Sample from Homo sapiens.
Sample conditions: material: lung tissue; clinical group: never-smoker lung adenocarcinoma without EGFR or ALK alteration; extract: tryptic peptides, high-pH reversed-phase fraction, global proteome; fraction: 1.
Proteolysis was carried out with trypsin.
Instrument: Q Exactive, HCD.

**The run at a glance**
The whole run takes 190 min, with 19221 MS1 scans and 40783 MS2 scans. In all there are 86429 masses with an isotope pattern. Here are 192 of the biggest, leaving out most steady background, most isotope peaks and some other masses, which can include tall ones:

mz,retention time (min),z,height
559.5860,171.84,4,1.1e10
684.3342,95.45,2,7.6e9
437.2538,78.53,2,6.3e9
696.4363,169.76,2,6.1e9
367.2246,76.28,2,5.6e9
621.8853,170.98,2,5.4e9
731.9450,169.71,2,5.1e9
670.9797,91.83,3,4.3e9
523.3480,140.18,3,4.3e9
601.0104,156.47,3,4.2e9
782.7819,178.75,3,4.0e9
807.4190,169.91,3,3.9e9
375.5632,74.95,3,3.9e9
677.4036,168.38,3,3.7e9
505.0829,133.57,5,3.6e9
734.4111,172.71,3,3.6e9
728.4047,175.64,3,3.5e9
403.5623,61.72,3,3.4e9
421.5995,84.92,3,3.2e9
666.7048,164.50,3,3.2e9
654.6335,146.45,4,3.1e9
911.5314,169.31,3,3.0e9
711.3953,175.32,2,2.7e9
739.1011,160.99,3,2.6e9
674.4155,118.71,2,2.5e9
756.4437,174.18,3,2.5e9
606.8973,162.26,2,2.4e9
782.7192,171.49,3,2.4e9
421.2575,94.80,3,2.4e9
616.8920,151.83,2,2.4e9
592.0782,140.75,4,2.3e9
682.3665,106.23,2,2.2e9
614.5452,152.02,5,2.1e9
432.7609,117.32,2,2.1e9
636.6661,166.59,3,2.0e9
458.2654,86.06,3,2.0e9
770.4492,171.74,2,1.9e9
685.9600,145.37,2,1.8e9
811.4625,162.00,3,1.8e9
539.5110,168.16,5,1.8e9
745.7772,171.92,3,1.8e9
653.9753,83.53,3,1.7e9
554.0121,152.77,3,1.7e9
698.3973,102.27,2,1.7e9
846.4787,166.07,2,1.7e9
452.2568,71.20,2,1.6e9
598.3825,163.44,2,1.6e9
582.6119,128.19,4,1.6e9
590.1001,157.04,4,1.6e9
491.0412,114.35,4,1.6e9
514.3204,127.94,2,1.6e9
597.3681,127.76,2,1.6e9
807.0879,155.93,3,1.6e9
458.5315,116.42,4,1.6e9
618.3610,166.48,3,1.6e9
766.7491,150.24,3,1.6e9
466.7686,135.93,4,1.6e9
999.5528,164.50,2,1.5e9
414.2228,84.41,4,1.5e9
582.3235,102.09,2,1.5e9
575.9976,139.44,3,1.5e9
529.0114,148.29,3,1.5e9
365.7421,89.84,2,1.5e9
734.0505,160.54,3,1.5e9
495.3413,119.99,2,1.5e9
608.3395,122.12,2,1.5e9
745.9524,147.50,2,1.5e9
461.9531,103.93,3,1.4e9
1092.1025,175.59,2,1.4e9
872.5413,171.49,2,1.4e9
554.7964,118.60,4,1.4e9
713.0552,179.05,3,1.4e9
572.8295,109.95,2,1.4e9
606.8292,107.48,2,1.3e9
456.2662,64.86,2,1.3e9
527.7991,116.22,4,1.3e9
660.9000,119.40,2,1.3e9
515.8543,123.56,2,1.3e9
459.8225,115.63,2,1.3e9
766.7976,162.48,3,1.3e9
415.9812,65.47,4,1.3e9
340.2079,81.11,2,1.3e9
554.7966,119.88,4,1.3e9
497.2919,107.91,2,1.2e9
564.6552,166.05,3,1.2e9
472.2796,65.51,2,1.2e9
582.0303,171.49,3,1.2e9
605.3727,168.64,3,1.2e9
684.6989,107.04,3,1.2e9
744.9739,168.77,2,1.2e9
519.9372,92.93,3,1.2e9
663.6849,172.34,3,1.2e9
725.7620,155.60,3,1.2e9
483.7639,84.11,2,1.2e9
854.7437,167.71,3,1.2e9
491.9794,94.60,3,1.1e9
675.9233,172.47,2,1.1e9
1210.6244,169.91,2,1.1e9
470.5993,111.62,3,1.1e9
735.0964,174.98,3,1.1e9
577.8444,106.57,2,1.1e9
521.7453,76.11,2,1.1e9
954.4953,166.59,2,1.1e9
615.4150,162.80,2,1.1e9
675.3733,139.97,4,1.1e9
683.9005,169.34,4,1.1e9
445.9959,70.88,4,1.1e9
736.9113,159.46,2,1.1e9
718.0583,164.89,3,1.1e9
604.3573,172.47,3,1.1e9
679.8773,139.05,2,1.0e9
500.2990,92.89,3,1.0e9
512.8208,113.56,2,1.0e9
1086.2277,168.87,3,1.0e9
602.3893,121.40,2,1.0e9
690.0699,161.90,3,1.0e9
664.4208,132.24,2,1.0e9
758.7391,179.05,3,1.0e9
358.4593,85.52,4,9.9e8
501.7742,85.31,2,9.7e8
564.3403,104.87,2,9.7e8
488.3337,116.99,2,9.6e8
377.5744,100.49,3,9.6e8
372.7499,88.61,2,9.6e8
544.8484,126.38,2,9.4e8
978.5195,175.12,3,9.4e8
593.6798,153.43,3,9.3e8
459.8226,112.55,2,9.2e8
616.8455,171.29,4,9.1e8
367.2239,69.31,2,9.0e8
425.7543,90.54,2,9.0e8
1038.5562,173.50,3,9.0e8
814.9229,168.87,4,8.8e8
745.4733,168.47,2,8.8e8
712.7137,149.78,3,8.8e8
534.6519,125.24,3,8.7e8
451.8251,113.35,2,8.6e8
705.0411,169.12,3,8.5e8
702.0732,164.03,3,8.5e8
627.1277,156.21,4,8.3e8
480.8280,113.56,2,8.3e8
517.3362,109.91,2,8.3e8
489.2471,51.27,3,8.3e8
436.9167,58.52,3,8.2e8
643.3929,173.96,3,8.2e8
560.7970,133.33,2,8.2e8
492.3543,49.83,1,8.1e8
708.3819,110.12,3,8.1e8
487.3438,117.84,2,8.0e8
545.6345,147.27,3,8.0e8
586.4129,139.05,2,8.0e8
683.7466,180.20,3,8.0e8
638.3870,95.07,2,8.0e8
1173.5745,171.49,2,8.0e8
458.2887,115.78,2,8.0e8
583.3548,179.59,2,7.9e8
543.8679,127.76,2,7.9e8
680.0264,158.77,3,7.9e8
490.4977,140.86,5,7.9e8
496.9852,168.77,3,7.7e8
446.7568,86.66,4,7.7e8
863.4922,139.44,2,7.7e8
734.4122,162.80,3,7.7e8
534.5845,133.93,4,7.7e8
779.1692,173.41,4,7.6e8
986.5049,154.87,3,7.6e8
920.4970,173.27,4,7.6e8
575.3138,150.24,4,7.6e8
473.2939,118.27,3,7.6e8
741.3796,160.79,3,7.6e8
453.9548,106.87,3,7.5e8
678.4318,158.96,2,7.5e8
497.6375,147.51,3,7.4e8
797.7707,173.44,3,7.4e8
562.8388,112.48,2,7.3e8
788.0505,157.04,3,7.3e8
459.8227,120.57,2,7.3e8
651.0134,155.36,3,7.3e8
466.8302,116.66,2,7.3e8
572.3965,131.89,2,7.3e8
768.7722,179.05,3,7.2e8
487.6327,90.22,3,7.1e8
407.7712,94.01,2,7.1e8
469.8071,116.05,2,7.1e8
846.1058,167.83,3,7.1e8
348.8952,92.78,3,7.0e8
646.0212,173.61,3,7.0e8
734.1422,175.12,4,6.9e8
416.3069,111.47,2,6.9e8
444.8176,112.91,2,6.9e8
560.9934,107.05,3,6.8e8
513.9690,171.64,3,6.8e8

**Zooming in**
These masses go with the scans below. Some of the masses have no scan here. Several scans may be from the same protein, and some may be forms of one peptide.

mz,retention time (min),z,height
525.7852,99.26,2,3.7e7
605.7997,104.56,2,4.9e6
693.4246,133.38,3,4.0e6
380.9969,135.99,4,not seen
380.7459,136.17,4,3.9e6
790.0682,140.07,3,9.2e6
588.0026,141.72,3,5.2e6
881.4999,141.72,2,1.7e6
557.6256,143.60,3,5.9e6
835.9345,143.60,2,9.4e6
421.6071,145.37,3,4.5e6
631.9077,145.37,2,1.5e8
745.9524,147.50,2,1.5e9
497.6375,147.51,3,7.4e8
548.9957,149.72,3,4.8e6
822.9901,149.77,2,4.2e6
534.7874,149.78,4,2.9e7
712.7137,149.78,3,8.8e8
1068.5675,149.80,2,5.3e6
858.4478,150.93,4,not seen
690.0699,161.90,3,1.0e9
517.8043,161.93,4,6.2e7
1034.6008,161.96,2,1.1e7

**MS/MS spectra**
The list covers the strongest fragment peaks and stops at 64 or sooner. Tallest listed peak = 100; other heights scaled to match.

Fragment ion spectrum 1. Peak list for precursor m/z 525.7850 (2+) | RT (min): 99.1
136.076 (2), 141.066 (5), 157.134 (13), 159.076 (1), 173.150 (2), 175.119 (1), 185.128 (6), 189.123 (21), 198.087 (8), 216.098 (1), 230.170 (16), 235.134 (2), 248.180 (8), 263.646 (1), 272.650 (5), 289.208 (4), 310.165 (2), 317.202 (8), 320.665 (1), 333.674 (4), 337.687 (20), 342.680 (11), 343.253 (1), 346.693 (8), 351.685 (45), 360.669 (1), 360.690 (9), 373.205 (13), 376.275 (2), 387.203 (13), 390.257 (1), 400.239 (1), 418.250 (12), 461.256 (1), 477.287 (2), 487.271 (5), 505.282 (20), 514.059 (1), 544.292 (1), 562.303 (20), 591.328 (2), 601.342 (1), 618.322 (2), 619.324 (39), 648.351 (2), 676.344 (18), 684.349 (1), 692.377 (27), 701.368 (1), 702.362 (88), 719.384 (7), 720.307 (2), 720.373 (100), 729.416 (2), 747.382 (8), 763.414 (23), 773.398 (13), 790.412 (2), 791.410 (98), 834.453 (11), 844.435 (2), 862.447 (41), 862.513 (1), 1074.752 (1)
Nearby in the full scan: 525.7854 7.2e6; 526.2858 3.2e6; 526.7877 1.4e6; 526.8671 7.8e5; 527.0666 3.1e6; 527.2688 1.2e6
Candidate: [TMT6plex]-STSGGTAALG, probability 99%
Interpreted peaks:
136.076 2 ?
141.066 5 int(GT-H2O)
157.134 13 int(AL-CO)
159.076 1 int(GT)
173.150 2 ?
175.119 1 ?
185.128 6 int(AL)
189.123 21 y2
198.087 8 int(GGT-H2O)
216.098 1 int(GGT)
230.170 16 cleaved tag
235.134 2 ?
248.180 8 ?
263.646 1 ?
272.650 5 ?
289.208 4 a1
310.165 2 ?
317.202 8 b1
320.665 1 ?
333.674 4 ?
337.687 20 ?
342.680 11 ?
343.253 1 ?
346.693 8 ?
351.685 45 ?
360.669 1 ?
360.690 9 ?
373.205 13 ?
376.275 2 ?
387.203 13 ?
390.257 1 a2
400.239 1 b2-H2O
418.250 12 b2
461.256 1 ?
477.287 2 a3
487.271 5 b3-H2O
505.282 20 b3
514.059 1 ?
544.292 1 b4-H2O
562.303 20 b4
591.328 2 a5
601.342 1 ?
618.322 2 ?
619.324 39 b5
648.351 2 ?
676.344 18 ?
684.349 1 ?
692.377 27 a6
701.368 1 ?
702.362 88 b6-H2O
719.384 7 ?
720.307 2 ?
720.373 100 b6
729.416 2 ?
747.382 8 ?
763.414 23 a7
773.398 13 b7-H2O
790.412 2 ?
791.410 98 b7
834.453 11 a8
844.435 2 b8-H2O
862.447 41 b8
862.513 1 ?
1074.752 1 ?

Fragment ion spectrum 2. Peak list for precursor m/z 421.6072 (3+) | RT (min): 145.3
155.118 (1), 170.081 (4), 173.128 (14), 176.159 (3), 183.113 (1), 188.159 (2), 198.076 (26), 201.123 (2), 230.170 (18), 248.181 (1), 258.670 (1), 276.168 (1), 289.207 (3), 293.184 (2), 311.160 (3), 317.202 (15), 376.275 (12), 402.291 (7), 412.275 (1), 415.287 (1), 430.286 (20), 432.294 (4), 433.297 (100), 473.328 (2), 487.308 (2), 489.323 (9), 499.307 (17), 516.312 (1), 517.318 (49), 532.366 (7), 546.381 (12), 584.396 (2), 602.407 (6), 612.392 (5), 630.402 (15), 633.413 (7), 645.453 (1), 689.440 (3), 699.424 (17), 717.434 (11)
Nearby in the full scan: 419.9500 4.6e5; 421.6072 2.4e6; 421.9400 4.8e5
Candidate: [TMT6plex]-SLSLSLGK[TMT6plex], probability 99%
Interpreted peaks:
155.118 1 ?
170.081 4 ?
173.128 14 int(LS-CO)
176.159 3 ?
183.113 1 int(LS-H2O)
188.159 2 ?
198.076 26 ?
201.123 2 int(LS)
230.170 18 cleaved tag
248.181 1 ?
258.670 1 ?
276.168 1 ?
289.207 3 a1
293.184 2 ?
311.160 3 ?
317.202 15 b1
376.275 12 y1
402.291 7 a2
412.275 1 b2-H2O
415.287 1 y2-H2O
430.286 20 b2
432.294 4 ?
433.297 100 y2
473.328 2 ?
487.308 2 ?
489.323 9 a3
499.307 17 b3-H2O
516.312 1 ?
517.318 49 b3
532.366 7 ?
546.381 12 y3
584.396 2 ?
602.407 6 a4
612.392 5 b4-H2O
630.402 15 b4
633.413 7 y4
645.453 1 ?
689.440 3 a5
699.424 17 b5-H2O
717.434 11 b5

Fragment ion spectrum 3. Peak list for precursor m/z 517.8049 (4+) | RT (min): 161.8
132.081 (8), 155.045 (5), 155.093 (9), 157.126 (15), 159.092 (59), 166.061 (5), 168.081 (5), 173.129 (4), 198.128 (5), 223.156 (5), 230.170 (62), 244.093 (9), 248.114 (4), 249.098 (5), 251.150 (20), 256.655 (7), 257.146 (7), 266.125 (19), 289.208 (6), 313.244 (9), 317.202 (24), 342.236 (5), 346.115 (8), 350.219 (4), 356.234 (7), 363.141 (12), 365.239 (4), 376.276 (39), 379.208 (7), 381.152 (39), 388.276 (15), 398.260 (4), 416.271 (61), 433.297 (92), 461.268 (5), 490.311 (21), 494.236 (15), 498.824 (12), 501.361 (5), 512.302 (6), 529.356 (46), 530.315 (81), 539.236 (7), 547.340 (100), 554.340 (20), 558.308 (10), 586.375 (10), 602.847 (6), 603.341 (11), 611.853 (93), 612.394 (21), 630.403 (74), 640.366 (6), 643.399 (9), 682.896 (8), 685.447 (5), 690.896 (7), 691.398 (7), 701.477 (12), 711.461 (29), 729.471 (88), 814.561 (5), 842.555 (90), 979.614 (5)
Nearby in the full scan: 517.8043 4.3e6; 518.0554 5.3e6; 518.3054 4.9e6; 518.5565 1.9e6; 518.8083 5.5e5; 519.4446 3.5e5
Candidate: [TMT6plex]-SVLTVLHQDWLNGK[TMT6plex], probability 99%
Interpreted peaks:
132.081 8 ?
155.045 5 ?
155.093 9 ?
157.126 15 ?
159.092 59 imm(W)
166.061 5 ?
168.081 5 ?
173.129 4 ?
198.128 5 ?
223.156 5 int(LH-CO)
230.170 62 cleaved tag
244.093 9 int(QD)
248.114 4 ?
249.098 5 ?
251.150 20 int(LH)
256.655 7 ?
257.146 7 ?
266.125 19 int(HQ)
289.208 6 a1
313.244 9 ?
317.202 24 b1
342.236 5 ?
346.115 8 ?
350.219 4 int(VLH)
356.234 7 ?
363.141 12 ?
365.239 4 ?
376.276 39 y1
379.208 7 int(LHQ)
381.152 39 int(HQD)
388.276 15 a2
398.260 4 b2-H2O
416.271 61 b2
433.297 92 y2
461.268 5 ?
490.311 21 b7++
494.236 15 int(LHQD)
498.824 12 ?
501.361 5 a3
512.302 6 ?
529.356 46 b3
530.315 81 y3-NH3
539.236 7 ?
547.340 100 y3
554.340 20 b8++
558.308 10 ?
586.375 10 ?
602.847 6 b9-H2O++
603.341 11 b9-NH3++
611.853 93 b9++
612.394 21 b4-H2O
630.403 74 b4
640.366 6 ?
643.399 9 y4-NH3
682.896 8 ?
685.447 5 ?
690.896 7 ?
691.398 7 ?
701.477 12 a5
711.461 29 b5-H2O
729.471 88 b5
814.561 5 a6
842.555 90 b6
979.614 5 b7

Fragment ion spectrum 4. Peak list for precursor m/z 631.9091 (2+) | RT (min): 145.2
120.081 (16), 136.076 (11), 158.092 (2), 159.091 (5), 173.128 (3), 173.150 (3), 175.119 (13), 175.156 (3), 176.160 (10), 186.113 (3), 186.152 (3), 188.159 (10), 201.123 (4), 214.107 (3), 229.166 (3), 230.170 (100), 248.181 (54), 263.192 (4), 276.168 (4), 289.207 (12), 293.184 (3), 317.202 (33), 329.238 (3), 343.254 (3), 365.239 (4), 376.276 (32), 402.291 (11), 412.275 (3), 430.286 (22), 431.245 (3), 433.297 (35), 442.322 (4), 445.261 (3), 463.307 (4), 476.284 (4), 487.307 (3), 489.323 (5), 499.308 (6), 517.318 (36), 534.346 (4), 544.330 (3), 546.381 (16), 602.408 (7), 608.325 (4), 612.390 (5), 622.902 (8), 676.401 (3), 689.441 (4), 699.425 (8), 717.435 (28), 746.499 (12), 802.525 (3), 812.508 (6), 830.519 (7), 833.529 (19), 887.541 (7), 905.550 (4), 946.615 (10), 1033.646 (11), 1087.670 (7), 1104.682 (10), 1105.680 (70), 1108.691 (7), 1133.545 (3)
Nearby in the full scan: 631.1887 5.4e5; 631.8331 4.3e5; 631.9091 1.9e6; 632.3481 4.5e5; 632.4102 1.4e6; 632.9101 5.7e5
The same neutral mass as scan 2, in a different charge state and at about the same time. The peaks in common include that scan's b1, b2, b3, b5, y1, y2 and y3.
Candidate: [TMT6plex]-SLSLSLGK[TMT6plex], probability 98%
Interpreted peaks:
120.081 16 ?
136.076 11 ?
158.092 2 ?
159.091 5 ?
173.128 3 int(LS-CO)
173.150 3 ?
175.119 13 ?
175.156 3 ?
176.160 10 ?
186.113 3 ?
186.152 3 ?
188.159 10 ?
201.123 4 int(LS)
214.107 3 ?
229.166 3 ?
230.170 100 cleaved tag
248.181 54 ?
263.192 4 ?
276.168 4 ?
289.207 12 a1
293.184 3 ?
317.202 33 b1
329.238 3 ?
343.254 3 ?
365.239 4 y5-NH3++
376.276 32 y1
402.291 11 a2
412.275 3 b2-H2O
430.286 22 b2
431.245 3 ?
433.297 35 y2
442.322 4 ?
445.261 3 ?
463.307 4 ?
476.284 4 ?
487.307 3 ?
489.323 5 a3
499.308 6 b3-H2O
517.318 36 b3
534.346 4 ?
544.330 3 ?
546.381 16 y3
602.408 7 ?
608.325 4 ?
612.390 5 b4-H2O
622.902 8 precursor-H2O++
676.401 3 ?
689.441 4 a5
699.425 8 b5-H2O
717.435 28 b5
746.499 12 y5
802.525 3 a6
812.508 6 b6-H2O
830.519 7 b6
833.529 19 y6
887.541 7 b7
905.550 4 ?
946.615 10 y7
1033.646 11 ?
1087.670 7 ?
1104.682 10 ?
1105.680 70 ?
1108.691 7 ?
1133.545 3 ?

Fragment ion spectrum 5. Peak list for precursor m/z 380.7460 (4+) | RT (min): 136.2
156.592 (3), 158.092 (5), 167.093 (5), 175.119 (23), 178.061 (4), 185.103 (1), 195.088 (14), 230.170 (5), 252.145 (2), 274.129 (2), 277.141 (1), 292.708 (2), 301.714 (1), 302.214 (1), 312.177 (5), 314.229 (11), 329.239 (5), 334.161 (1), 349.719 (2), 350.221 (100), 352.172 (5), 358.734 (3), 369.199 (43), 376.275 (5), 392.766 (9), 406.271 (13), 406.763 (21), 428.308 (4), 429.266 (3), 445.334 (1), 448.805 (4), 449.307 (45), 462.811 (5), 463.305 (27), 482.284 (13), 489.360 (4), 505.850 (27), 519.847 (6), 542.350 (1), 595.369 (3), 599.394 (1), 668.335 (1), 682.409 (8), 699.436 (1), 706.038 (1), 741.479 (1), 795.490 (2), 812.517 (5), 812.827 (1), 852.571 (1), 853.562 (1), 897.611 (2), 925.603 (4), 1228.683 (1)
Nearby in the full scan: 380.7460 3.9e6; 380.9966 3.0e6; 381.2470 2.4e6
Candidate: [TMT6plex]-VVRDILLIGHR, probability 99%
Interpreted peaks:
156.592 3 y2++
158.092 5 y1-NH3
167.093 5 int(GH-CO)
175.119 23 y1
178.061 4 ?
185.103 1 y3++
195.088 14 int(GH)
230.170 5 cleaved tag
252.145 2 ?
274.129 2 ?
277.141 1 ?
292.708 2 b3++
301.714 1 ?
302.214 1 ?
312.177 5 y2
314.229 11 ?
329.239 5 b1
334.161 1 ?
349.719 2 ?
350.221 100 b4++
352.172 5 y3-NH3
358.734 3 ?
369.199 43 y3
376.275 5 ?
392.766 9 ?
406.271 13 ?
406.763 21 b5++
428.308 4 b2
429.266 3 ?
445.334 1 ?
448.805 4 ?
449.307 45 ?
462.811 5 ?
463.305 27 b6++
482.284 13 y4
489.360 4 ?
505.850 27 ?
519.847 6 b7++
542.350 1 ?
595.369 3 y5
599.394 1 ?
668.335 1 ?
682.409 8 b4-NH3
699.436 1 b4
706.038 1 ?
741.479 1 ?
795.490 2 b5-NH3
812.517 5 b5
812.827 1 ?
852.571 1 ?
853.562 1 ?
897.611 2 a6
925.603 4 b6
1228.683 1 ?

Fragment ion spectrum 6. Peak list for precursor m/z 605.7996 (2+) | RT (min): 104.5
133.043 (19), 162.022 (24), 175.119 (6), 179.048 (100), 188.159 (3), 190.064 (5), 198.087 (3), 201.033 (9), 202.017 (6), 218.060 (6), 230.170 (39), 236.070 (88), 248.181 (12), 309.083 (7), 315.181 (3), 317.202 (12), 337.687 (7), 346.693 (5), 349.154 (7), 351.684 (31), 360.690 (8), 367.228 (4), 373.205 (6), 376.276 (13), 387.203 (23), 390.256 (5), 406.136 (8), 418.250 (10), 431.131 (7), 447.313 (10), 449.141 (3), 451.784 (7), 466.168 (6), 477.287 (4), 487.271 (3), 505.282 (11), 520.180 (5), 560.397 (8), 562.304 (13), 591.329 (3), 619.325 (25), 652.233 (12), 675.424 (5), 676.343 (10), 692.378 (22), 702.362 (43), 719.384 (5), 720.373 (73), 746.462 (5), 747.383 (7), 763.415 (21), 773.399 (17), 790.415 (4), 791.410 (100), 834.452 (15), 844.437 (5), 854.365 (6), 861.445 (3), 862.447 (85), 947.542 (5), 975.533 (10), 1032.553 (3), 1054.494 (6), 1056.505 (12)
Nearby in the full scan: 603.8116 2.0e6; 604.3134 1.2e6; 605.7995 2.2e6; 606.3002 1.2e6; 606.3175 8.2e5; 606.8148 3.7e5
Against scan 1, this peptide measures about 160.03 Da heavier. Shared peaks include that scan's b1, b2, b3, b4, b5, b6, b7 and b8. Shifted by that mass: that scan's y2 to 349.154 (y3 here).
Candidate: [TMT6plex]-STSGGTAALGC[Carbamidomethyl], probability 99%
Interpreted peaks:
133.043 19 imm(C(cam))
162.022 24 ?
175.119 6 ?
179.048 100 y1
188.159 3 ?
190.064 5 ?
198.087 3 ?
201.033 9 ?
202.017 6 ?
218.060 6 y2-H2O
230.170 39 cleaved tag
236.070 88 y2
248.181 12 ?
309.083 7 ?
315.181 3 ?
317.202 12 b1
337.687 7 ?
346.693 5 ?
349.154 7 y3
351.684 31 ?
360.690 8 ?
367.228 4 ?
373.205 6 ?
376.276 13 ?
387.203 23 ?
390.256 5 a2
406.136 8 ?
418.250 10 b2
431.131 7 ?
447.313 10 ?
449.141 3 ?
451.784 7 ?
466.168 6 ?
477.287 4 a3
487.271 3 b3-H2O
505.282 11 b3
520.180 5 ?
560.397 8 ?
562.304 13 b4
591.329 3 a5
619.325 25 b5
652.233 12 ?
675.424 5 ?
676.343 10 ?
692.378 22 a6
702.362 43 b6-H2O
719.384 5 ?
720.373 73 b6
746.462 5 ?
747.383 7 ?
763.415 21 a7
773.399 17 b7-H2O
790.415 4 ?
791.410 100 b7
834.452 15 a8
844.437 5 b8-H2O
854.365 6 ?
861.445 3 ?
862.447 85 b8
947.542 5 a9
975.533 10 b9
1032.553 3 b10
1054.494 6 ?
1056.505 12 ?

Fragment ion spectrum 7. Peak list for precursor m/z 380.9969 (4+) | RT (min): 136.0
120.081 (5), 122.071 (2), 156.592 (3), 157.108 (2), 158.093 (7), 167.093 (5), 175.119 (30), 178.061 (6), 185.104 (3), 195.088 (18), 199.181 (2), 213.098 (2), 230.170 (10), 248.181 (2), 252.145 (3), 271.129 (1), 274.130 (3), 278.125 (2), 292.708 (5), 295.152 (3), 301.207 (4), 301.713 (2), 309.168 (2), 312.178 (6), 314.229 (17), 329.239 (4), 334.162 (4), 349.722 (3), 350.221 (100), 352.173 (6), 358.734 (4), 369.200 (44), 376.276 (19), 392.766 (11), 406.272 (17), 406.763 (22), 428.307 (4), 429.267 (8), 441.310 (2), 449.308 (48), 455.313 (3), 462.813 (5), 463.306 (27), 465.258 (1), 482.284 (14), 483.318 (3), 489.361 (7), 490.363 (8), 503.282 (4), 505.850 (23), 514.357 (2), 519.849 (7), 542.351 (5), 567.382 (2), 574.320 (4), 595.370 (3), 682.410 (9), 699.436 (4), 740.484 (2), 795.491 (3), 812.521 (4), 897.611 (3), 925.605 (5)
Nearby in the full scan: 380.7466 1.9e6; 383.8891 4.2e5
Candidate: [TMT6plex]-VVRDILLIGHR picked at isotope +1, probability 99%
Interpreted peaks:
120.081 5 ?
122.071 2 ?
156.592 3 y2++
157.108 2 y1-H2O
158.093 7 y1-NH3
167.093 5 int(GH-CO)
175.119 30 y1
178.061 6 ?
185.104 3 y3++
195.088 18 int(GH)
199.181 2 ?
213.098 2 ?
230.170 10 cleaved tag
248.181 2 ?
252.145 3 ?
271.129 1 ?
274.130 3 ?
278.125 2 ?
292.708 5 b3++
295.152 3 y2-NH3
301.207 4 ?
301.713 2 ?
309.168 2 ?
312.178 6 y2
314.229 17 ?
329.239 4 b1
334.162 4 ?
349.722 3 ?
350.221 100 b4++
352.173 6 y3-NH3
358.734 4 ?
369.200 44 y3
376.276 19 ?
392.766 11 ?
406.272 17 ?
406.763 22 b5++
428.307 4 b2
429.267 8 ?
441.310 2 ?
449.308 48 ?
455.313 3 ?
462.813 5 ?
463.306 27 b6++
465.258 1 y4-NH3
482.284 14 y4
483.318 3 ?
489.361 7 ?
490.363 8 ?
503.282 4 ?
505.850 23 ?
514.357 2 ?
519.849 7 b7++
542.351 5 ?
567.382 2 b3-NH3
574.320 4 ?
595.370 3 y5
682.410 9 b4-NH3
699.436 4 b4
740.484 2 ?
795.491 3 b5-NH3
812.521 4 b5
897.611 3 a6
925.605 5 b6

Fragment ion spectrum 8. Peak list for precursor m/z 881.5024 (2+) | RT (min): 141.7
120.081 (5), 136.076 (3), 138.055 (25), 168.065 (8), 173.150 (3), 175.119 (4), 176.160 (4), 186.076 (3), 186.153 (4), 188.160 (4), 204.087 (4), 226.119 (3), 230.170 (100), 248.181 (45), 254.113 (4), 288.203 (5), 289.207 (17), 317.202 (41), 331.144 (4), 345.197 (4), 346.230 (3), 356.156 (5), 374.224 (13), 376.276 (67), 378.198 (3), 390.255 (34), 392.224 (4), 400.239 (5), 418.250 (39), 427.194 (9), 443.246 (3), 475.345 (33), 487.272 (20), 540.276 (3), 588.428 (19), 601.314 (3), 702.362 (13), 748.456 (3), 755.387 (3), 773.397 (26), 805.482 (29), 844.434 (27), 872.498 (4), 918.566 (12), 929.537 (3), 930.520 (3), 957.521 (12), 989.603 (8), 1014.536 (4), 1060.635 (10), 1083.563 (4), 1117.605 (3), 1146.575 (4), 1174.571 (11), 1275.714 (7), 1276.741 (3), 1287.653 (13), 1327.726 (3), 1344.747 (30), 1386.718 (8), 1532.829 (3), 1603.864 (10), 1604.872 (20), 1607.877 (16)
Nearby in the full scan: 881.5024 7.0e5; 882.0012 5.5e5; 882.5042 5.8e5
Candidate: [TMT6plex]-STS[Dehydrated]GGTAALGC[Carbamidomethyl]LVK[TMT6plex], probability 85%
Interpreted peaks:
120.081 5 ?
136.076 3 ?
138.055 25 ?
168.065 8 ?
173.150 3 ?
175.119 4 ?
176.160 4 ?
186.076 3 ?
186.153 4 ?
188.160 4 ?
204.087 4 ?
226.119 3 ?
230.170 100 cleaved tag
248.181 45 ?
254.113 4 ?
288.203 5 ?
289.207 17 a1
317.202 41 b1
331.144 4 int(LGC[Carbamidomethyl])
345.197 4 ?
346.230 3 ?
356.156 5 ?
374.224 13 ?
376.276 67 y1
378.198 3 ?
390.255 34 a2
392.224 4 ?
400.239 5 b2-H2O
418.250 39 b2
427.194 9 ?
443.246 3 ?
475.345 33 y2
487.272 20 b3
540.276 3 ?
588.428 19 y3
601.314 3 b5
702.362 13 b6
748.456 3 y4
755.387 3 b7-H2O
773.397 26 b7
805.482 29 y5
844.434 27 b8
872.498 4 precursor-H2O++
918.566 12 y6
929.537 3 ?
930.520 3 ?
957.521 12 b9
989.603 8 y7
1014.536 4 b10
1060.635 10 y8
1083.563 4 ?
1117.605 3 ?
1146.575 4 a11
1174.571 11 b11
1275.714 7 ?
1276.741 3 ?
1287.653 13 b12
1327.726 3 y12-NH3
1344.747 30 y12
1386.718 8 b13
1532.829 3 ?
1603.864 10 ?
1604.872 20 ?
1607.877 16 ?

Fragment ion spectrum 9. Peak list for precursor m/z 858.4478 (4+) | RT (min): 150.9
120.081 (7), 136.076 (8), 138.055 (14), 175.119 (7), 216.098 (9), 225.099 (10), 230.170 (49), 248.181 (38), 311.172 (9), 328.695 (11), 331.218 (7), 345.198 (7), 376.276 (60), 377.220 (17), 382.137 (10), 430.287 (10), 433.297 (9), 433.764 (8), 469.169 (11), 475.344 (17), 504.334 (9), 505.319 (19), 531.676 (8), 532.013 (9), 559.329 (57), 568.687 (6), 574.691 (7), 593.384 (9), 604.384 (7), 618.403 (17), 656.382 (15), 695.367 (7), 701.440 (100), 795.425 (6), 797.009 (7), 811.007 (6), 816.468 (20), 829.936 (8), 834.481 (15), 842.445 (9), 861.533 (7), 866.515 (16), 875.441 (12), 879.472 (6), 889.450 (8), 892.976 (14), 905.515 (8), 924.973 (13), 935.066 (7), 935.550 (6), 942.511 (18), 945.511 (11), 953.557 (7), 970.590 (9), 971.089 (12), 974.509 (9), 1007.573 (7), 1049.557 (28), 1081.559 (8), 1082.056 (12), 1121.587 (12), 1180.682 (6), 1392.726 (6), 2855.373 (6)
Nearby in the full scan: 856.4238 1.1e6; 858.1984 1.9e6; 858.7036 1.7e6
Candidate: [TMT6plex]-DTLM[Oxidation]ISRTPEVTC[Carbamidomethyl]VVVDVSHEDPEVK[TMT6plex] picked at isotope +1, probability 90%; or [TMT6plex]-DTLMISRTP[Oxidation]EVTC[Carbamidomethyl]VVVDVSHEDPEVK[TMT6plex] picked at isotope +1, probability 10%
Interpreted peaks, assuming the first:
120.081 7 ?
136.076 8 ?
138.055 14 ?
175.119 7 ?
216.098 9 ?
225.099 10 ?
230.170 49 cleaved tag
248.181 38 ?
311.172 9 ?
328.695 11 ?
331.218 7 ?
345.198 7 b1
376.276 60 y1
377.220 17 ?
382.137 10 int(HED)
430.287 10 ?
433.297 9 ?
433.764 8 ?
469.169 11 int(SHED)
475.344 17 y2
504.334 9 ?
505.319 19 ?
531.676 8 ?
532.013 9 ?
559.329 57 b3
568.687 6 ?
574.691 7 ?
593.384 9 ?
604.384 7 y3
618.403 17 ?
656.382 15 ?
695.367 7 b10++
701.440 100 y4
795.425 6 b12++
797.009 7 ?
811.007 6 ?
816.468 20 y5
829.936 8 ?
834.481 15 ?
842.445 9 ?
861.533 7 ?
866.515 16 ?
875.441 12 b13++
879.472 6 ?
889.450 8 ?
892.976 14 ?
905.515 8 ?
924.973 13 b14++
935.066 7 ?
935.550 6 ?
942.511 18 ?
945.511 11 y6
953.557 7 ?
970.590 9 ?
971.089 12 ?
974.509 9 b15++
1007.573 7 ?
1049.557 28 ?
1081.559 8 b17++
1082.056 12 b17++ M+1
1121.587 12 ?
1180.682 6 ?
1392.726 6 ?
2855.373 6 ?

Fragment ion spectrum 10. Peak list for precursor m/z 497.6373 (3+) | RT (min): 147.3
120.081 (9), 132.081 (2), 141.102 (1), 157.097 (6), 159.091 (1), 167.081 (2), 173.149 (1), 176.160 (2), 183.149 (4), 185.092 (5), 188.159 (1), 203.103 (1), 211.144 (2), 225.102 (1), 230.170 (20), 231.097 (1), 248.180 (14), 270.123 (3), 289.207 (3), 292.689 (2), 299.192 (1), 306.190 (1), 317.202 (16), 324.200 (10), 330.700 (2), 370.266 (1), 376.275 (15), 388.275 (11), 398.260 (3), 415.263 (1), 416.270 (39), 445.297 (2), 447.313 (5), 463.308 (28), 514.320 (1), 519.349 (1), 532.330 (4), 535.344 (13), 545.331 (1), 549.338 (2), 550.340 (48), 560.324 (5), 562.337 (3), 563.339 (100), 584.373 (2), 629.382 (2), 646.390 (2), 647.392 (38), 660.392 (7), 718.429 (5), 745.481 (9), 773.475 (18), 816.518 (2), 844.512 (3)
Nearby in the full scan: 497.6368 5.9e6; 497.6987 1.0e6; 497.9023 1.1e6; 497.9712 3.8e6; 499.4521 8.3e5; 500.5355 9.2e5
Candidate: [TMT6plex]-SVFPLAPSSK[TMT6plex], probability 99%
Interpreted peaks:
120.081 9 imm(F)
132.081 2 ?
141.102 1 ?
157.097 6 int(PS-CO)
159.091 1 ?
167.081 2 int(PS-H2O)
173.149 1 ?
176.160 2 ?
183.149 4 int(PL-CO)
185.092 5 int(PS)
188.159 1 ?
203.103 1 ?
211.144 2 int(PL)
225.102 1 ?
230.170 20 cleaved tag
231.097 1 ?
248.180 14 ?
270.123 3 ?
289.207 3 a1
292.689 2 ?
299.192 1 ?
306.190 1 ?
317.202 16 b1
324.200 10 y4++
330.700 2 ?
370.266 1 ?
376.275 15 y1
388.275 11 a2
398.260 3 b2-H2O
415.263 1 ?
416.270 39 b2
445.297 2 y2-H2O
447.313 5 ?
463.308 28 y2
514.320 1 ?
519.349 1 ?
532.330 4 y3-H2O
535.344 13 a3
545.331 1 b3-H2O
549.338 2 ?
550.340 48 y3
560.324 5 ?
562.337 3 ?
563.339 100 b3
584.373 2 ?
629.382 2 y4-H2O
646.390 2 ?
647.392 38 y4
660.392 7 b4
718.429 5 y5
745.481 9 a5
773.475 18 b5
816.518 2 a6
844.512 3 b6

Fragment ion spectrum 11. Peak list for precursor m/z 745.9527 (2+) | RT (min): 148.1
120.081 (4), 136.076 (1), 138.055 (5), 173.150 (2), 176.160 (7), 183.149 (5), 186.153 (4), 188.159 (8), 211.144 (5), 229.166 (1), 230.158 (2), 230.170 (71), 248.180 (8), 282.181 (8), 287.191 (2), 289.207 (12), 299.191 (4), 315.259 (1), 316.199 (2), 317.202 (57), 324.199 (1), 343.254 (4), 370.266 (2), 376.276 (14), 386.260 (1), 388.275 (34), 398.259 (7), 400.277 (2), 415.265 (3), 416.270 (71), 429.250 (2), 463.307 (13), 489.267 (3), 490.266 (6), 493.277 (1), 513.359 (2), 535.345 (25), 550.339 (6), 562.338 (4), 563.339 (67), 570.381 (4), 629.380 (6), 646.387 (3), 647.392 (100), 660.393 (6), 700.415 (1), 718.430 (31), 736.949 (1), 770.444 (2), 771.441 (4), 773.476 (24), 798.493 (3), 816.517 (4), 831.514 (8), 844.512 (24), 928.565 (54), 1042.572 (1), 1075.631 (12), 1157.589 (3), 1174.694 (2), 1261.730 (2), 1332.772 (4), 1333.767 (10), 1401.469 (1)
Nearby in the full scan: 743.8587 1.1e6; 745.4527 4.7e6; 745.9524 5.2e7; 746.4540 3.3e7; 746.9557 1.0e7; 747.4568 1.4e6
Same neutral mass as scan 10, at another charge. Shared peaks include scan 10's b4, b5, b6, y1, y2, y3, y4 and y5.
Candidate: [TMT6plex]-SVFPLAPSSK[TMT6plex], probability 99%
Interpreted peaks:
120.081 4 imm(F)
136.076 1 ?
138.055 5 ?
173.150 2 ?
176.160 7 ?
183.149 5 int(PL-CO)
186.153 4 ?
188.159 8 ?
211.144 5 int(PL)
229.166 1 ?
230.158 2 ?
230.170 71 cleaved tag
248.180 8 ?
282.181 8 int(PLA)
287.191 2 ?
289.207 12 a1
299.191 4 ?
315.259 1 ?
316.199 2 ?
317.202 57 b1
324.199 1 ?
343.254 4 ?
370.266 2 ?
376.276 14 y1
386.260 1 ?
388.275 34 a2
398.259 7 b2-H2O
400.277 2 ?
415.265 3 ?
416.270 71 b2
429.250 2 int(FPLA)
463.307 13 y2
489.267 3 ?
490.266 6 ?
493.277 1 ?
513.359 2 ?
535.345 25 a3
550.339 6 y3
562.338 4 ?
563.339 67 b3
570.381 4 ?
629.380 6 y4-H2O
646.387 3 ?
647.392 100 y4
660.393 6 b4
700.415 1 y5-H2O
718.430 31 y5
736.949 1 precursor-H2O++
770.444 2 ?
771.441 4 ?
773.476 24 b5
798.493 3 ?
816.517 4 a6
831.514 8 y6
844.512 24 b6
928.565 54 y7
1042.572 1 ?
1075.631 12 y8
1157.589 3 ?
1174.694 2 y9
1261.730 2 ?
1332.772 4 ?
1333.767 10 ?
1401.469 1 ?

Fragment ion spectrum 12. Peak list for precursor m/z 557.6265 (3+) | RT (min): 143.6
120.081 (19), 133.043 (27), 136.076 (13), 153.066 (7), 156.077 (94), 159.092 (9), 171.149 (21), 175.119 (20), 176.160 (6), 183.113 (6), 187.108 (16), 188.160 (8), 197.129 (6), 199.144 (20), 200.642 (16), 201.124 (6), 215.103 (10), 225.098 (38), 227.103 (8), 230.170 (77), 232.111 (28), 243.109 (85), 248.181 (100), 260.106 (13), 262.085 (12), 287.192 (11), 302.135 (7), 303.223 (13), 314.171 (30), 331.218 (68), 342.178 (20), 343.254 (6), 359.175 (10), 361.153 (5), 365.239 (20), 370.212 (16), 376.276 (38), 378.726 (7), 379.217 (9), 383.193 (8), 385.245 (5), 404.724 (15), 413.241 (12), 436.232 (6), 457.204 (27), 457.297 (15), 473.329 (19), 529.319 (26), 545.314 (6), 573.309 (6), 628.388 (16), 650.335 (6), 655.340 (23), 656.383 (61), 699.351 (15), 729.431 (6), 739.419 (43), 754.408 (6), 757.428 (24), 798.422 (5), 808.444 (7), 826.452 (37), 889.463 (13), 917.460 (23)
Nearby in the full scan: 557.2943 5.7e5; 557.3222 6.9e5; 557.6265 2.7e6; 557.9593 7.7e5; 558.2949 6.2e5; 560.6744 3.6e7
Candidate: [TMT6plex]-TPEVTC[Carbamidomethyl]VVVDVSH, probability 99%
Interpreted peaks:
120.081 19 ?
133.043 27 imm(C(cam))
136.076 13 ?
153.066 7 ?
156.077 94 y1
159.092 9 ?
171.149 21 int(VV-CO)
175.119 20 ?
176.160 6 ?
183.113 6 int(VT-H2O)
187.108 16 int(VS)
188.160 8 ?
197.129 6 ?
199.144 20 int(VV)
200.642 16 ?
201.124 6 int(VT)
215.103 10 int(VD)
225.098 38 y2-H2O
227.103 8 int(PE)
230.170 77 cleaved tag
232.111 28 int(C[Carbamidomethyl]V-CO)
243.109 85 y2
248.181 100 ?
260.106 13 int(C[Carbamidomethyl]V)
262.085 12 int(TC[Carbamidomethyl])
287.192 11 ?
302.135 7 int(DVS)
303.223 13 a1
314.171 30 int(VVD)
331.218 68 b1
342.178 20 y3
343.254 6 ?
359.175 10 int(C[Carbamidomethyl]VV)
361.153 5 int(VTC[Carbamidomethyl])
365.239 20 ?
370.212 16 ?
376.276 38 ?
378.726 7 ?
379.217 9 ?
383.193 8 ?
385.245 5 ?
404.724 15 ?
413.241 12 int(VVVD)
436.232 6 ?
457.204 27 y4
457.297 15 ?
473.329 19 ?
529.319 26 a3
545.314 6 ?
573.309 6 ?
628.388 16 a4
650.335 6 ?
655.340 23 y6
656.383 61 b4
699.351 15 ?
729.431 6 a5
739.419 43 b5-H2O
754.408 6 y7
757.428 24 b5
798.422 5 ?
808.444 7 ?
826.452 37 ?
889.463 13 a6
917.460 23 b6

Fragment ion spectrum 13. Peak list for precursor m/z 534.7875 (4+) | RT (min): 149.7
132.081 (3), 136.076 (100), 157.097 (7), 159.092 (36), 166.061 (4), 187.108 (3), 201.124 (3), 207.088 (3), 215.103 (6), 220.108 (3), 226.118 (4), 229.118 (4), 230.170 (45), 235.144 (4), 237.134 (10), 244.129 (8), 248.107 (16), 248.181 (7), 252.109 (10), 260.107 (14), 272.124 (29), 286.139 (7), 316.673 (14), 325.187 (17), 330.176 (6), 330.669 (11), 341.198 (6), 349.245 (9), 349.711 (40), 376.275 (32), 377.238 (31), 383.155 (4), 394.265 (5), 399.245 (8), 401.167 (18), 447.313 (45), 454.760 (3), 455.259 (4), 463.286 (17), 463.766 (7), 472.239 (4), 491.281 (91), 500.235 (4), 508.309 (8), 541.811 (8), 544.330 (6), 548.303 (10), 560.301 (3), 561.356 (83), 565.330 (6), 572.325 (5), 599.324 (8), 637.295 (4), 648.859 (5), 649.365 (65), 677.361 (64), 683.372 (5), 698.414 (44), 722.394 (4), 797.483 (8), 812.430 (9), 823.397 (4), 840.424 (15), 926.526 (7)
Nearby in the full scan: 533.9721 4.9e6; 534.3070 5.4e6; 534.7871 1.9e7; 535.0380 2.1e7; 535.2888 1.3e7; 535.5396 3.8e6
Candidate: [TMT6plex]-FNWYVDGVEVHNAK[TMT6plex], probability 99%
Interpreted peaks:
132.081 3 ?
136.076 100 imm(Y)
157.097 7 int(GV)
159.092 36 imm(W)
166.061 4 ?
187.108 3 int(VD-CO)
201.124 3 int(VE-CO)
207.088 3 ?
215.103 6 int(VD)
220.108 3 ?
226.118 4 ?
229.118 4 int(VE)
230.170 45 cleaved tag
235.144 4 ?
237.134 10 int(VH)
244.129 8 ?
248.107 16 ?
248.181 7 ?
252.109 10 int(HN)
260.107 14 ?
272.124 29 int(VDG)
286.139 7 int(GVE)
316.673 14 ?
325.187 17 ?
330.176 6 ?
330.669 11 ?
341.198 6 y4-NH3++
349.245 9 a1
349.711 40 y4++
376.275 32 y1
377.238 31 b1
383.155 4 ?
394.265 5 ?
399.245 8 y5++
401.167 18 int(DGVE)
447.313 45 y2
454.760 3 y6-H2O++
455.259 4 ?
463.286 17 a2
463.766 7 y6++
472.239 4 ?
491.281 91 b2
500.235 4 ?
508.309 8 ?
541.811 8 y8++
544.330 6 y3-NH3
548.303 10 ?
560.301 3 ?
561.356 83 y3
565.330 6 ?
572.325 5 ?
599.324 8 y9++
637.295 4 ?
648.859 5 y10++
649.365 65 a3
677.361 64 b3
683.372 5 ?
698.414 44 y4
722.394 4 ?
797.483 8 y5
812.430 9 a4
823.397 4 b4-NH3
840.424 15 b4
926.526 7 y6

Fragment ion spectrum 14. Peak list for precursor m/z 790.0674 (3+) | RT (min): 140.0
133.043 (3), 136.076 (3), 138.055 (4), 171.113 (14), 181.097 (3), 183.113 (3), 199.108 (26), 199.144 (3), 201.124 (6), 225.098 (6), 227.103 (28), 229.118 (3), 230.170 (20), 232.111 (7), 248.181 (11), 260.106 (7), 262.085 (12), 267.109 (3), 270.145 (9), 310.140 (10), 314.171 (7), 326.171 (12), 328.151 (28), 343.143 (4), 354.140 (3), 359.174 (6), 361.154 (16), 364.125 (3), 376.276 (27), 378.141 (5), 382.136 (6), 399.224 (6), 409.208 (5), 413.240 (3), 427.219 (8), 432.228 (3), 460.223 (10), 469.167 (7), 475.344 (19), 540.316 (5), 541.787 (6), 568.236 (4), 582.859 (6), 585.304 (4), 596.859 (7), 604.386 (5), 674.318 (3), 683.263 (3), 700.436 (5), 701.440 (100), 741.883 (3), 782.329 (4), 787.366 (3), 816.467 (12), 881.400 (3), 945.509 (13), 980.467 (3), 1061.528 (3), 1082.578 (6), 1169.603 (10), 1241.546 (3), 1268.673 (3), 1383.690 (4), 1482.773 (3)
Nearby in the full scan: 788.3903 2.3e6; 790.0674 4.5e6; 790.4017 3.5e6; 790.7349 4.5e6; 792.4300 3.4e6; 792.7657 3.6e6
Candidate: TPEVTC[Carbamidomethyl]VVVDVSHEDPEVK[TMT6plex], probability 99%
Interpreted peaks:
133.043 3 imm(C(cam))
136.076 3 ?
138.055 4 ?
171.113 14 a2
181.097 3 b2-H2O
183.113 3 int(VT-H2O)
199.108 26 b2
199.144 3 int(VV)
201.124 6 int(VT)
225.098 6 int(SH)
227.103 28 int(PE)
229.118 3 int(EV)
230.170 20 cleaved tag
232.111 7 int(C[Carbamidomethyl]V-CO)
248.181 11 ?
260.106 7 int(C[Carbamidomethyl]V)
262.085 12 int(TC[Carbamidomethyl])
267.109 3 int(HE)
270.145 9 ?
310.140 10 b3-H2O
314.171 7 int(VVD)
326.171 12 int(PEV)
328.151 28 b3
343.143 4 int(VTC[Carbamidomethyl]-H2O)
354.140 3 int(SHE)
359.174 6 int(C[Carbamidomethyl]VV)
361.154 16 int(VTC[Carbamidomethyl])
364.125 3 int(HED-H2O)
376.276 27 y1
378.141 5 ?
382.136 6 int(HED)
399.224 6 a4
409.208 5 b4-H2O
413.240 3 int(VVVD)
427.219 8 b4
432.228 3 ?
460.223 10 int(VTC[Carbamidomethyl]V)
469.167 7 int(SHED)
475.344 19 y2
540.316 5 ?
541.787 6 y7++
568.236 4 ?
582.859 6 ?
585.304 4 y8++
596.859 7 ?
604.386 5 y3
674.318 3 ?
683.263 3 ?
700.436 5 ?
701.440 100 y4
741.883 3 y11++
782.329 4 ?
787.366 3 b7
816.467 12 y5
881.400 3 ?
945.509 13 y6
980.467 3 ?
1061.528 3 ?
1082.578 6 y7
1169.603 10 y8
1241.546 3 ?
1268.673 3 y9
1383.690 4 y10
1482.773 3 y11

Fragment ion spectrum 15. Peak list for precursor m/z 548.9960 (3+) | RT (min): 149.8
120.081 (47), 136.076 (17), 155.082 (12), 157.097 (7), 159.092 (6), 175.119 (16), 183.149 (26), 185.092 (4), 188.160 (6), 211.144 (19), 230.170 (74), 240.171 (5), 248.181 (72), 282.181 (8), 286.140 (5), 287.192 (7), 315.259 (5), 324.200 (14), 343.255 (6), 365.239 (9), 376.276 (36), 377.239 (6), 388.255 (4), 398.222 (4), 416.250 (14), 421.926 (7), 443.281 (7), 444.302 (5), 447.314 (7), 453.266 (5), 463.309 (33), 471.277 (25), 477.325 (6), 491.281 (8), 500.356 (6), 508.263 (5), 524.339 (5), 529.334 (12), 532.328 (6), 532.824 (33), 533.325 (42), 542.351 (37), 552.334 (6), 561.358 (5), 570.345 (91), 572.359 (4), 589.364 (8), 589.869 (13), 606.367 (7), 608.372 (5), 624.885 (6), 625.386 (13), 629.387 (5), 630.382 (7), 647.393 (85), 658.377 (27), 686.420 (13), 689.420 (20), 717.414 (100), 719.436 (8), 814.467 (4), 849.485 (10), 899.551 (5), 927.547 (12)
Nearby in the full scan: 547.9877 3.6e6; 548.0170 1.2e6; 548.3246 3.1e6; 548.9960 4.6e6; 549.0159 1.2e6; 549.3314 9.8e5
Compared with scan 11, this peptide measures about 154.08 Da heavier. Shared peaks include scan 11's y1, y2 and y4. Moved by the same mass: that scan's b1 to 471.277 (b3 here), b2 to 570.345 (b4 here), b3 to 717.414 (b5 here), b4 to 814.467 (b6 here), b5 to 927.547 (b7 here).
Candidate: [TMT6plex]-GPSVFPLAPSSK[TMT6plex], probability 99%
Interpreted peaks:
120.081 47 imm(F)
136.076 17 ?
155.082 12 ?
157.097 7 int(PS-CO)
159.092 6 ?
175.119 16 ?
183.149 26 int(PL-CO)
185.092 4 int(PS)
188.160 6 ?
211.144 19 int(PL)
230.170 74 cleaved tag
240.171 5 ?
248.181 72 ?
282.181 8 int(PLA)
286.140 5 ?
287.192 7 b1
315.259 5 ?
324.200 14 y4++
343.255 6 ?
365.239 9 ?
376.276 36 y1
377.239 6 ?
388.255 4 ?
398.222 4 ?
416.250 14 ?
421.926 7 ?
443.281 7 a3
444.302 5 ?
447.314 7 ?
453.266 5 b3-H2O
463.309 33 y2
471.277 25 b3
477.325 6 ?
491.281 8 ?
500.356 6 ?
508.263 5 ?
524.339 5 ?
529.334 12 ?
532.328 6 y3-H2O
532.824 33 ?
533.325 42 ?
542.351 37 a4
552.334 6 b4-H2O
561.358 5 ?
570.345 91 b4
572.359 4 ?
589.364 8 ?
589.869 13 ?
606.367 7 ?
608.372 5 ?
624.885 6 ?
625.386 13 ?
629.387 5 y4-H2O
630.382 7 ?
647.393 85 y4
658.377 27 ?
686.420 13 ?
689.420 20 a5
717.414 100 b5
719.436 8 ?
814.467 4 b6
849.485 10 ?
899.551 5 a7
927.547 12 b7

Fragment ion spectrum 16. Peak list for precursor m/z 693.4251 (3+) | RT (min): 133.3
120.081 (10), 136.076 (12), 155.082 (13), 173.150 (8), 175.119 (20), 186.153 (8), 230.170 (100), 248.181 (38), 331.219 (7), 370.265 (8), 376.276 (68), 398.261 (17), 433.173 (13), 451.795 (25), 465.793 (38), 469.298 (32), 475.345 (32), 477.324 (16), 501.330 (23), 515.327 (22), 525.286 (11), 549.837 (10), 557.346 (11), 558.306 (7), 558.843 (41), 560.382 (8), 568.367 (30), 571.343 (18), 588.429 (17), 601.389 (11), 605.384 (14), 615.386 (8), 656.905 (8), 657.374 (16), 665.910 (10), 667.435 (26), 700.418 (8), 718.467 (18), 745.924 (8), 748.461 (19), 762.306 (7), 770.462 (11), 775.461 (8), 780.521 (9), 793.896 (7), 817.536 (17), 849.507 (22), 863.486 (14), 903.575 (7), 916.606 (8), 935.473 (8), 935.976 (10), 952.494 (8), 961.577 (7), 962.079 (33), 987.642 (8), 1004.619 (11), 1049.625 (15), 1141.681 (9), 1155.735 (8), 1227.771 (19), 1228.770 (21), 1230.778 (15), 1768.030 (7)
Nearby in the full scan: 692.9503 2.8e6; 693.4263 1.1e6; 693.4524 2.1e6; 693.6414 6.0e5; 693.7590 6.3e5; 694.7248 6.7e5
Candidate: [TMT6plex]-TK[TMT6plex]NQVSLTC[Carbamidomethyl]LVK[TMT6plex], probability 99%
Interpreted peaks:
120.081 10 ?
136.076 12 ?
155.082 13 ?
173.150 8 ?
175.119 20 ?
186.153 8 ?
230.170 100 cleaved tag
248.181 38 ?
331.219 7 b1
370.265 8 ?
376.276 68 y1
398.261 17 ?
433.173 13 ?
451.795 25 ?
465.793 38 b4++
469.298 32 ?
475.345 32 y2
477.324 16 ?
501.330 23 ?
515.327 22 b5++
525.286 11 ?
549.837 10 b6-H2O++
557.346 11 ?
558.306 7 ?
558.843 41 b6++
560.382 8 ?
568.367 30 ?
571.343 18 ?
588.429 17 y3
601.389 11 ?
605.384 14 ?
615.386 8 b7++
656.905 8 b8-H2O++
657.374 16 ?
665.910 10 b8++
667.435 26 ?
700.418 8 ?
718.467 18 ?
745.924 8 b9++
748.461 19 y4
762.306 7 ?
770.462 11 ?
775.461 8 ?
780.521 9 ?
793.896 7 ?
817.536 17 ?
849.507 22 y5
863.486 14 ?
903.575 7 ?
916.606 8 ?
935.473 8 ?
935.976 10 ?
952.494 8 ?
961.577 7 ?
962.079 33 ?
987.642 8 ?
1004.619 11 ?
1049.625 15 y7
1141.681 9 ?
1155.735 8 ?
1227.771 19 ?
1228.770 21 ?
1230.778 15 ?
1768.030 7 ?

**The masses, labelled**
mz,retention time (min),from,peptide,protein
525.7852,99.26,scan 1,[TMT6plex]-STSGGTAALG,Immunoglobulin gamma-1 heavy chain (P0DOX5) (or a close relative)
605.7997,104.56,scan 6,[TMT6plex]-STSGGTAALGC[Carbamidomethyl],Immunoglobulin gamma-1 heavy chain (P0DOX5) (or a close relative)
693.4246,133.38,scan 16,[TMT6plex]-TK[TMT6plex]NQVSLTC[Carbamidomethyl]LVK[TMT6plex],Immunoglobulin gamma-1 heavy chain (P0DOX5) (or a close relative)
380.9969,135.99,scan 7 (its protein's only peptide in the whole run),[TMT6plex]-VVRDILLIGHR picked at isotope +1,PITPNC1 (rests on one peptide)
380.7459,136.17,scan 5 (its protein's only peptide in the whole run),[TMT6plex]-VVRDILLIGHR,PITPNC1 (rests on one peptide)
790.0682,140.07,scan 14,TPEVTC[Carbamidomethyl]VVVDVSHEDPEVK[TMT6plex],Immunoglobulin gamma-1 heavy chain (P0DOX5) (or a close relative)
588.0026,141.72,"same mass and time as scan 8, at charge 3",[TMT6plex]-STS[Dehydrated]GGTAALGC[Carbamidomethyl]LVK[TMT6plex],Immunoglobulin gamma-1 heavy chain (P0DOX5) (or a close relative)
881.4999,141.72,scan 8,[TMT6plex]-STS[Dehydrated]GGTAALGC[Carbamidomethyl]LVK[TMT6plex],Immunoglobulin gamma-1 heavy chain (P0DOX5) (or a close relative)
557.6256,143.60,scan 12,[TMT6plex]-TPEVTC[Carbamidomethyl]VVVDVSH,Immunoglobulin gamma-1 heavy chain (P0DOX5) (or a close relative)
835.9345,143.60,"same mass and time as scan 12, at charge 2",[TMT6plex]-TPEVTC[Carbamidomethyl]VVVDVSH,Immunoglobulin gamma-1 heavy chain (P0DOX5) (or a close relative)
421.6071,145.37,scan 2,[TMT6plex]-SLSLSLGK[TMT6plex],a variant or close relative of Immunoglobulin gamma-1 heavy chain (P0DOX5)
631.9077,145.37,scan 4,[TMT6plex]-SLSLSLGK[TMT6plex],a variant or close relative of Immunoglobulin gamma-1 heavy chain (P0DOX5)
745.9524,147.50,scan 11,[TMT6plex]-SVFPLAPSSK[TMT6plex],Immunoglobulin gamma-1 heavy chain (P0DOX5) (or a close relative)
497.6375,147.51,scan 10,[TMT6plex]-SVFPLAPSSK[TMT6plex],Immunoglobulin gamma-1 heavy chain (P0DOX5) (or a close relative)
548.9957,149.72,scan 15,[TMT6plex]-GPSVFPLAPSSK[TMT6plex],Immunoglobulin gamma-1 heavy chain (P0DOX5) (or a close relative)
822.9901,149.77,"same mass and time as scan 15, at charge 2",[TMT6plex]-GPSVFPLAPSSK[TMT6plex],Immunoglobulin gamma-1 heavy chain (P0DOX5) (or a close relative)
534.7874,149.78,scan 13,[TMT6plex]-FNWYVDGVEVHNAK[TMT6plex],Immunoglobulin gamma-1 heavy chain (P0DOX5) (or a close relative)
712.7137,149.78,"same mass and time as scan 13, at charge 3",[TMT6plex]-FNWYVDGVEVHNAK[TMT6plex],Immunoglobulin gamma-1 heavy chain (P0DOX5) (or a close relative)
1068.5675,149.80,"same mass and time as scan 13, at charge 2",[TMT6plex]-FNWYVDGVEVHNAK[TMT6plex],Immunoglobulin gamma-1 heavy chain (P0DOX5) (or a close relative)
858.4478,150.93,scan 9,[TMT6plex]-DTLM[Oxidation]ISRTPEVTC[Carbamidomethyl]VVVDVSHEDPEVK[TMT6plex] picked at isotope +1 (site uncertain),Immunoglobulin gamma-1 heavy chain (P0DOX5) (or a close relative)
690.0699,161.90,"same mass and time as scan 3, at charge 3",[TMT6plex]-SVLTVLHQDWLNGK[TMT6plex],Immunoglobulin gamma-1 heavy chain (P0DOX5) (or a close relative)
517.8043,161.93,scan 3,[TMT6plex]-SVLTVLHQDWLNGK[TMT6plex],Immunoglobulin gamma-1 heavy chain (P0DOX5) (or a close relative)
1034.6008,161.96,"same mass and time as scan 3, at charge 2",[TMT6plex]-SVLTVLHQDWLNGK[TMT6plex],Immunoglobulin gamma-1 heavy chain (P0DOX5) (or a close relative)

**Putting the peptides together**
- Scans 1, 2, 3, 4, 6, 8, 9, 10, 11, 12, 13, 14, 15 and 16: 12 peptides of Immunoglobulin gamma-1 heavy chain (P0DOX5) or of its close relatives.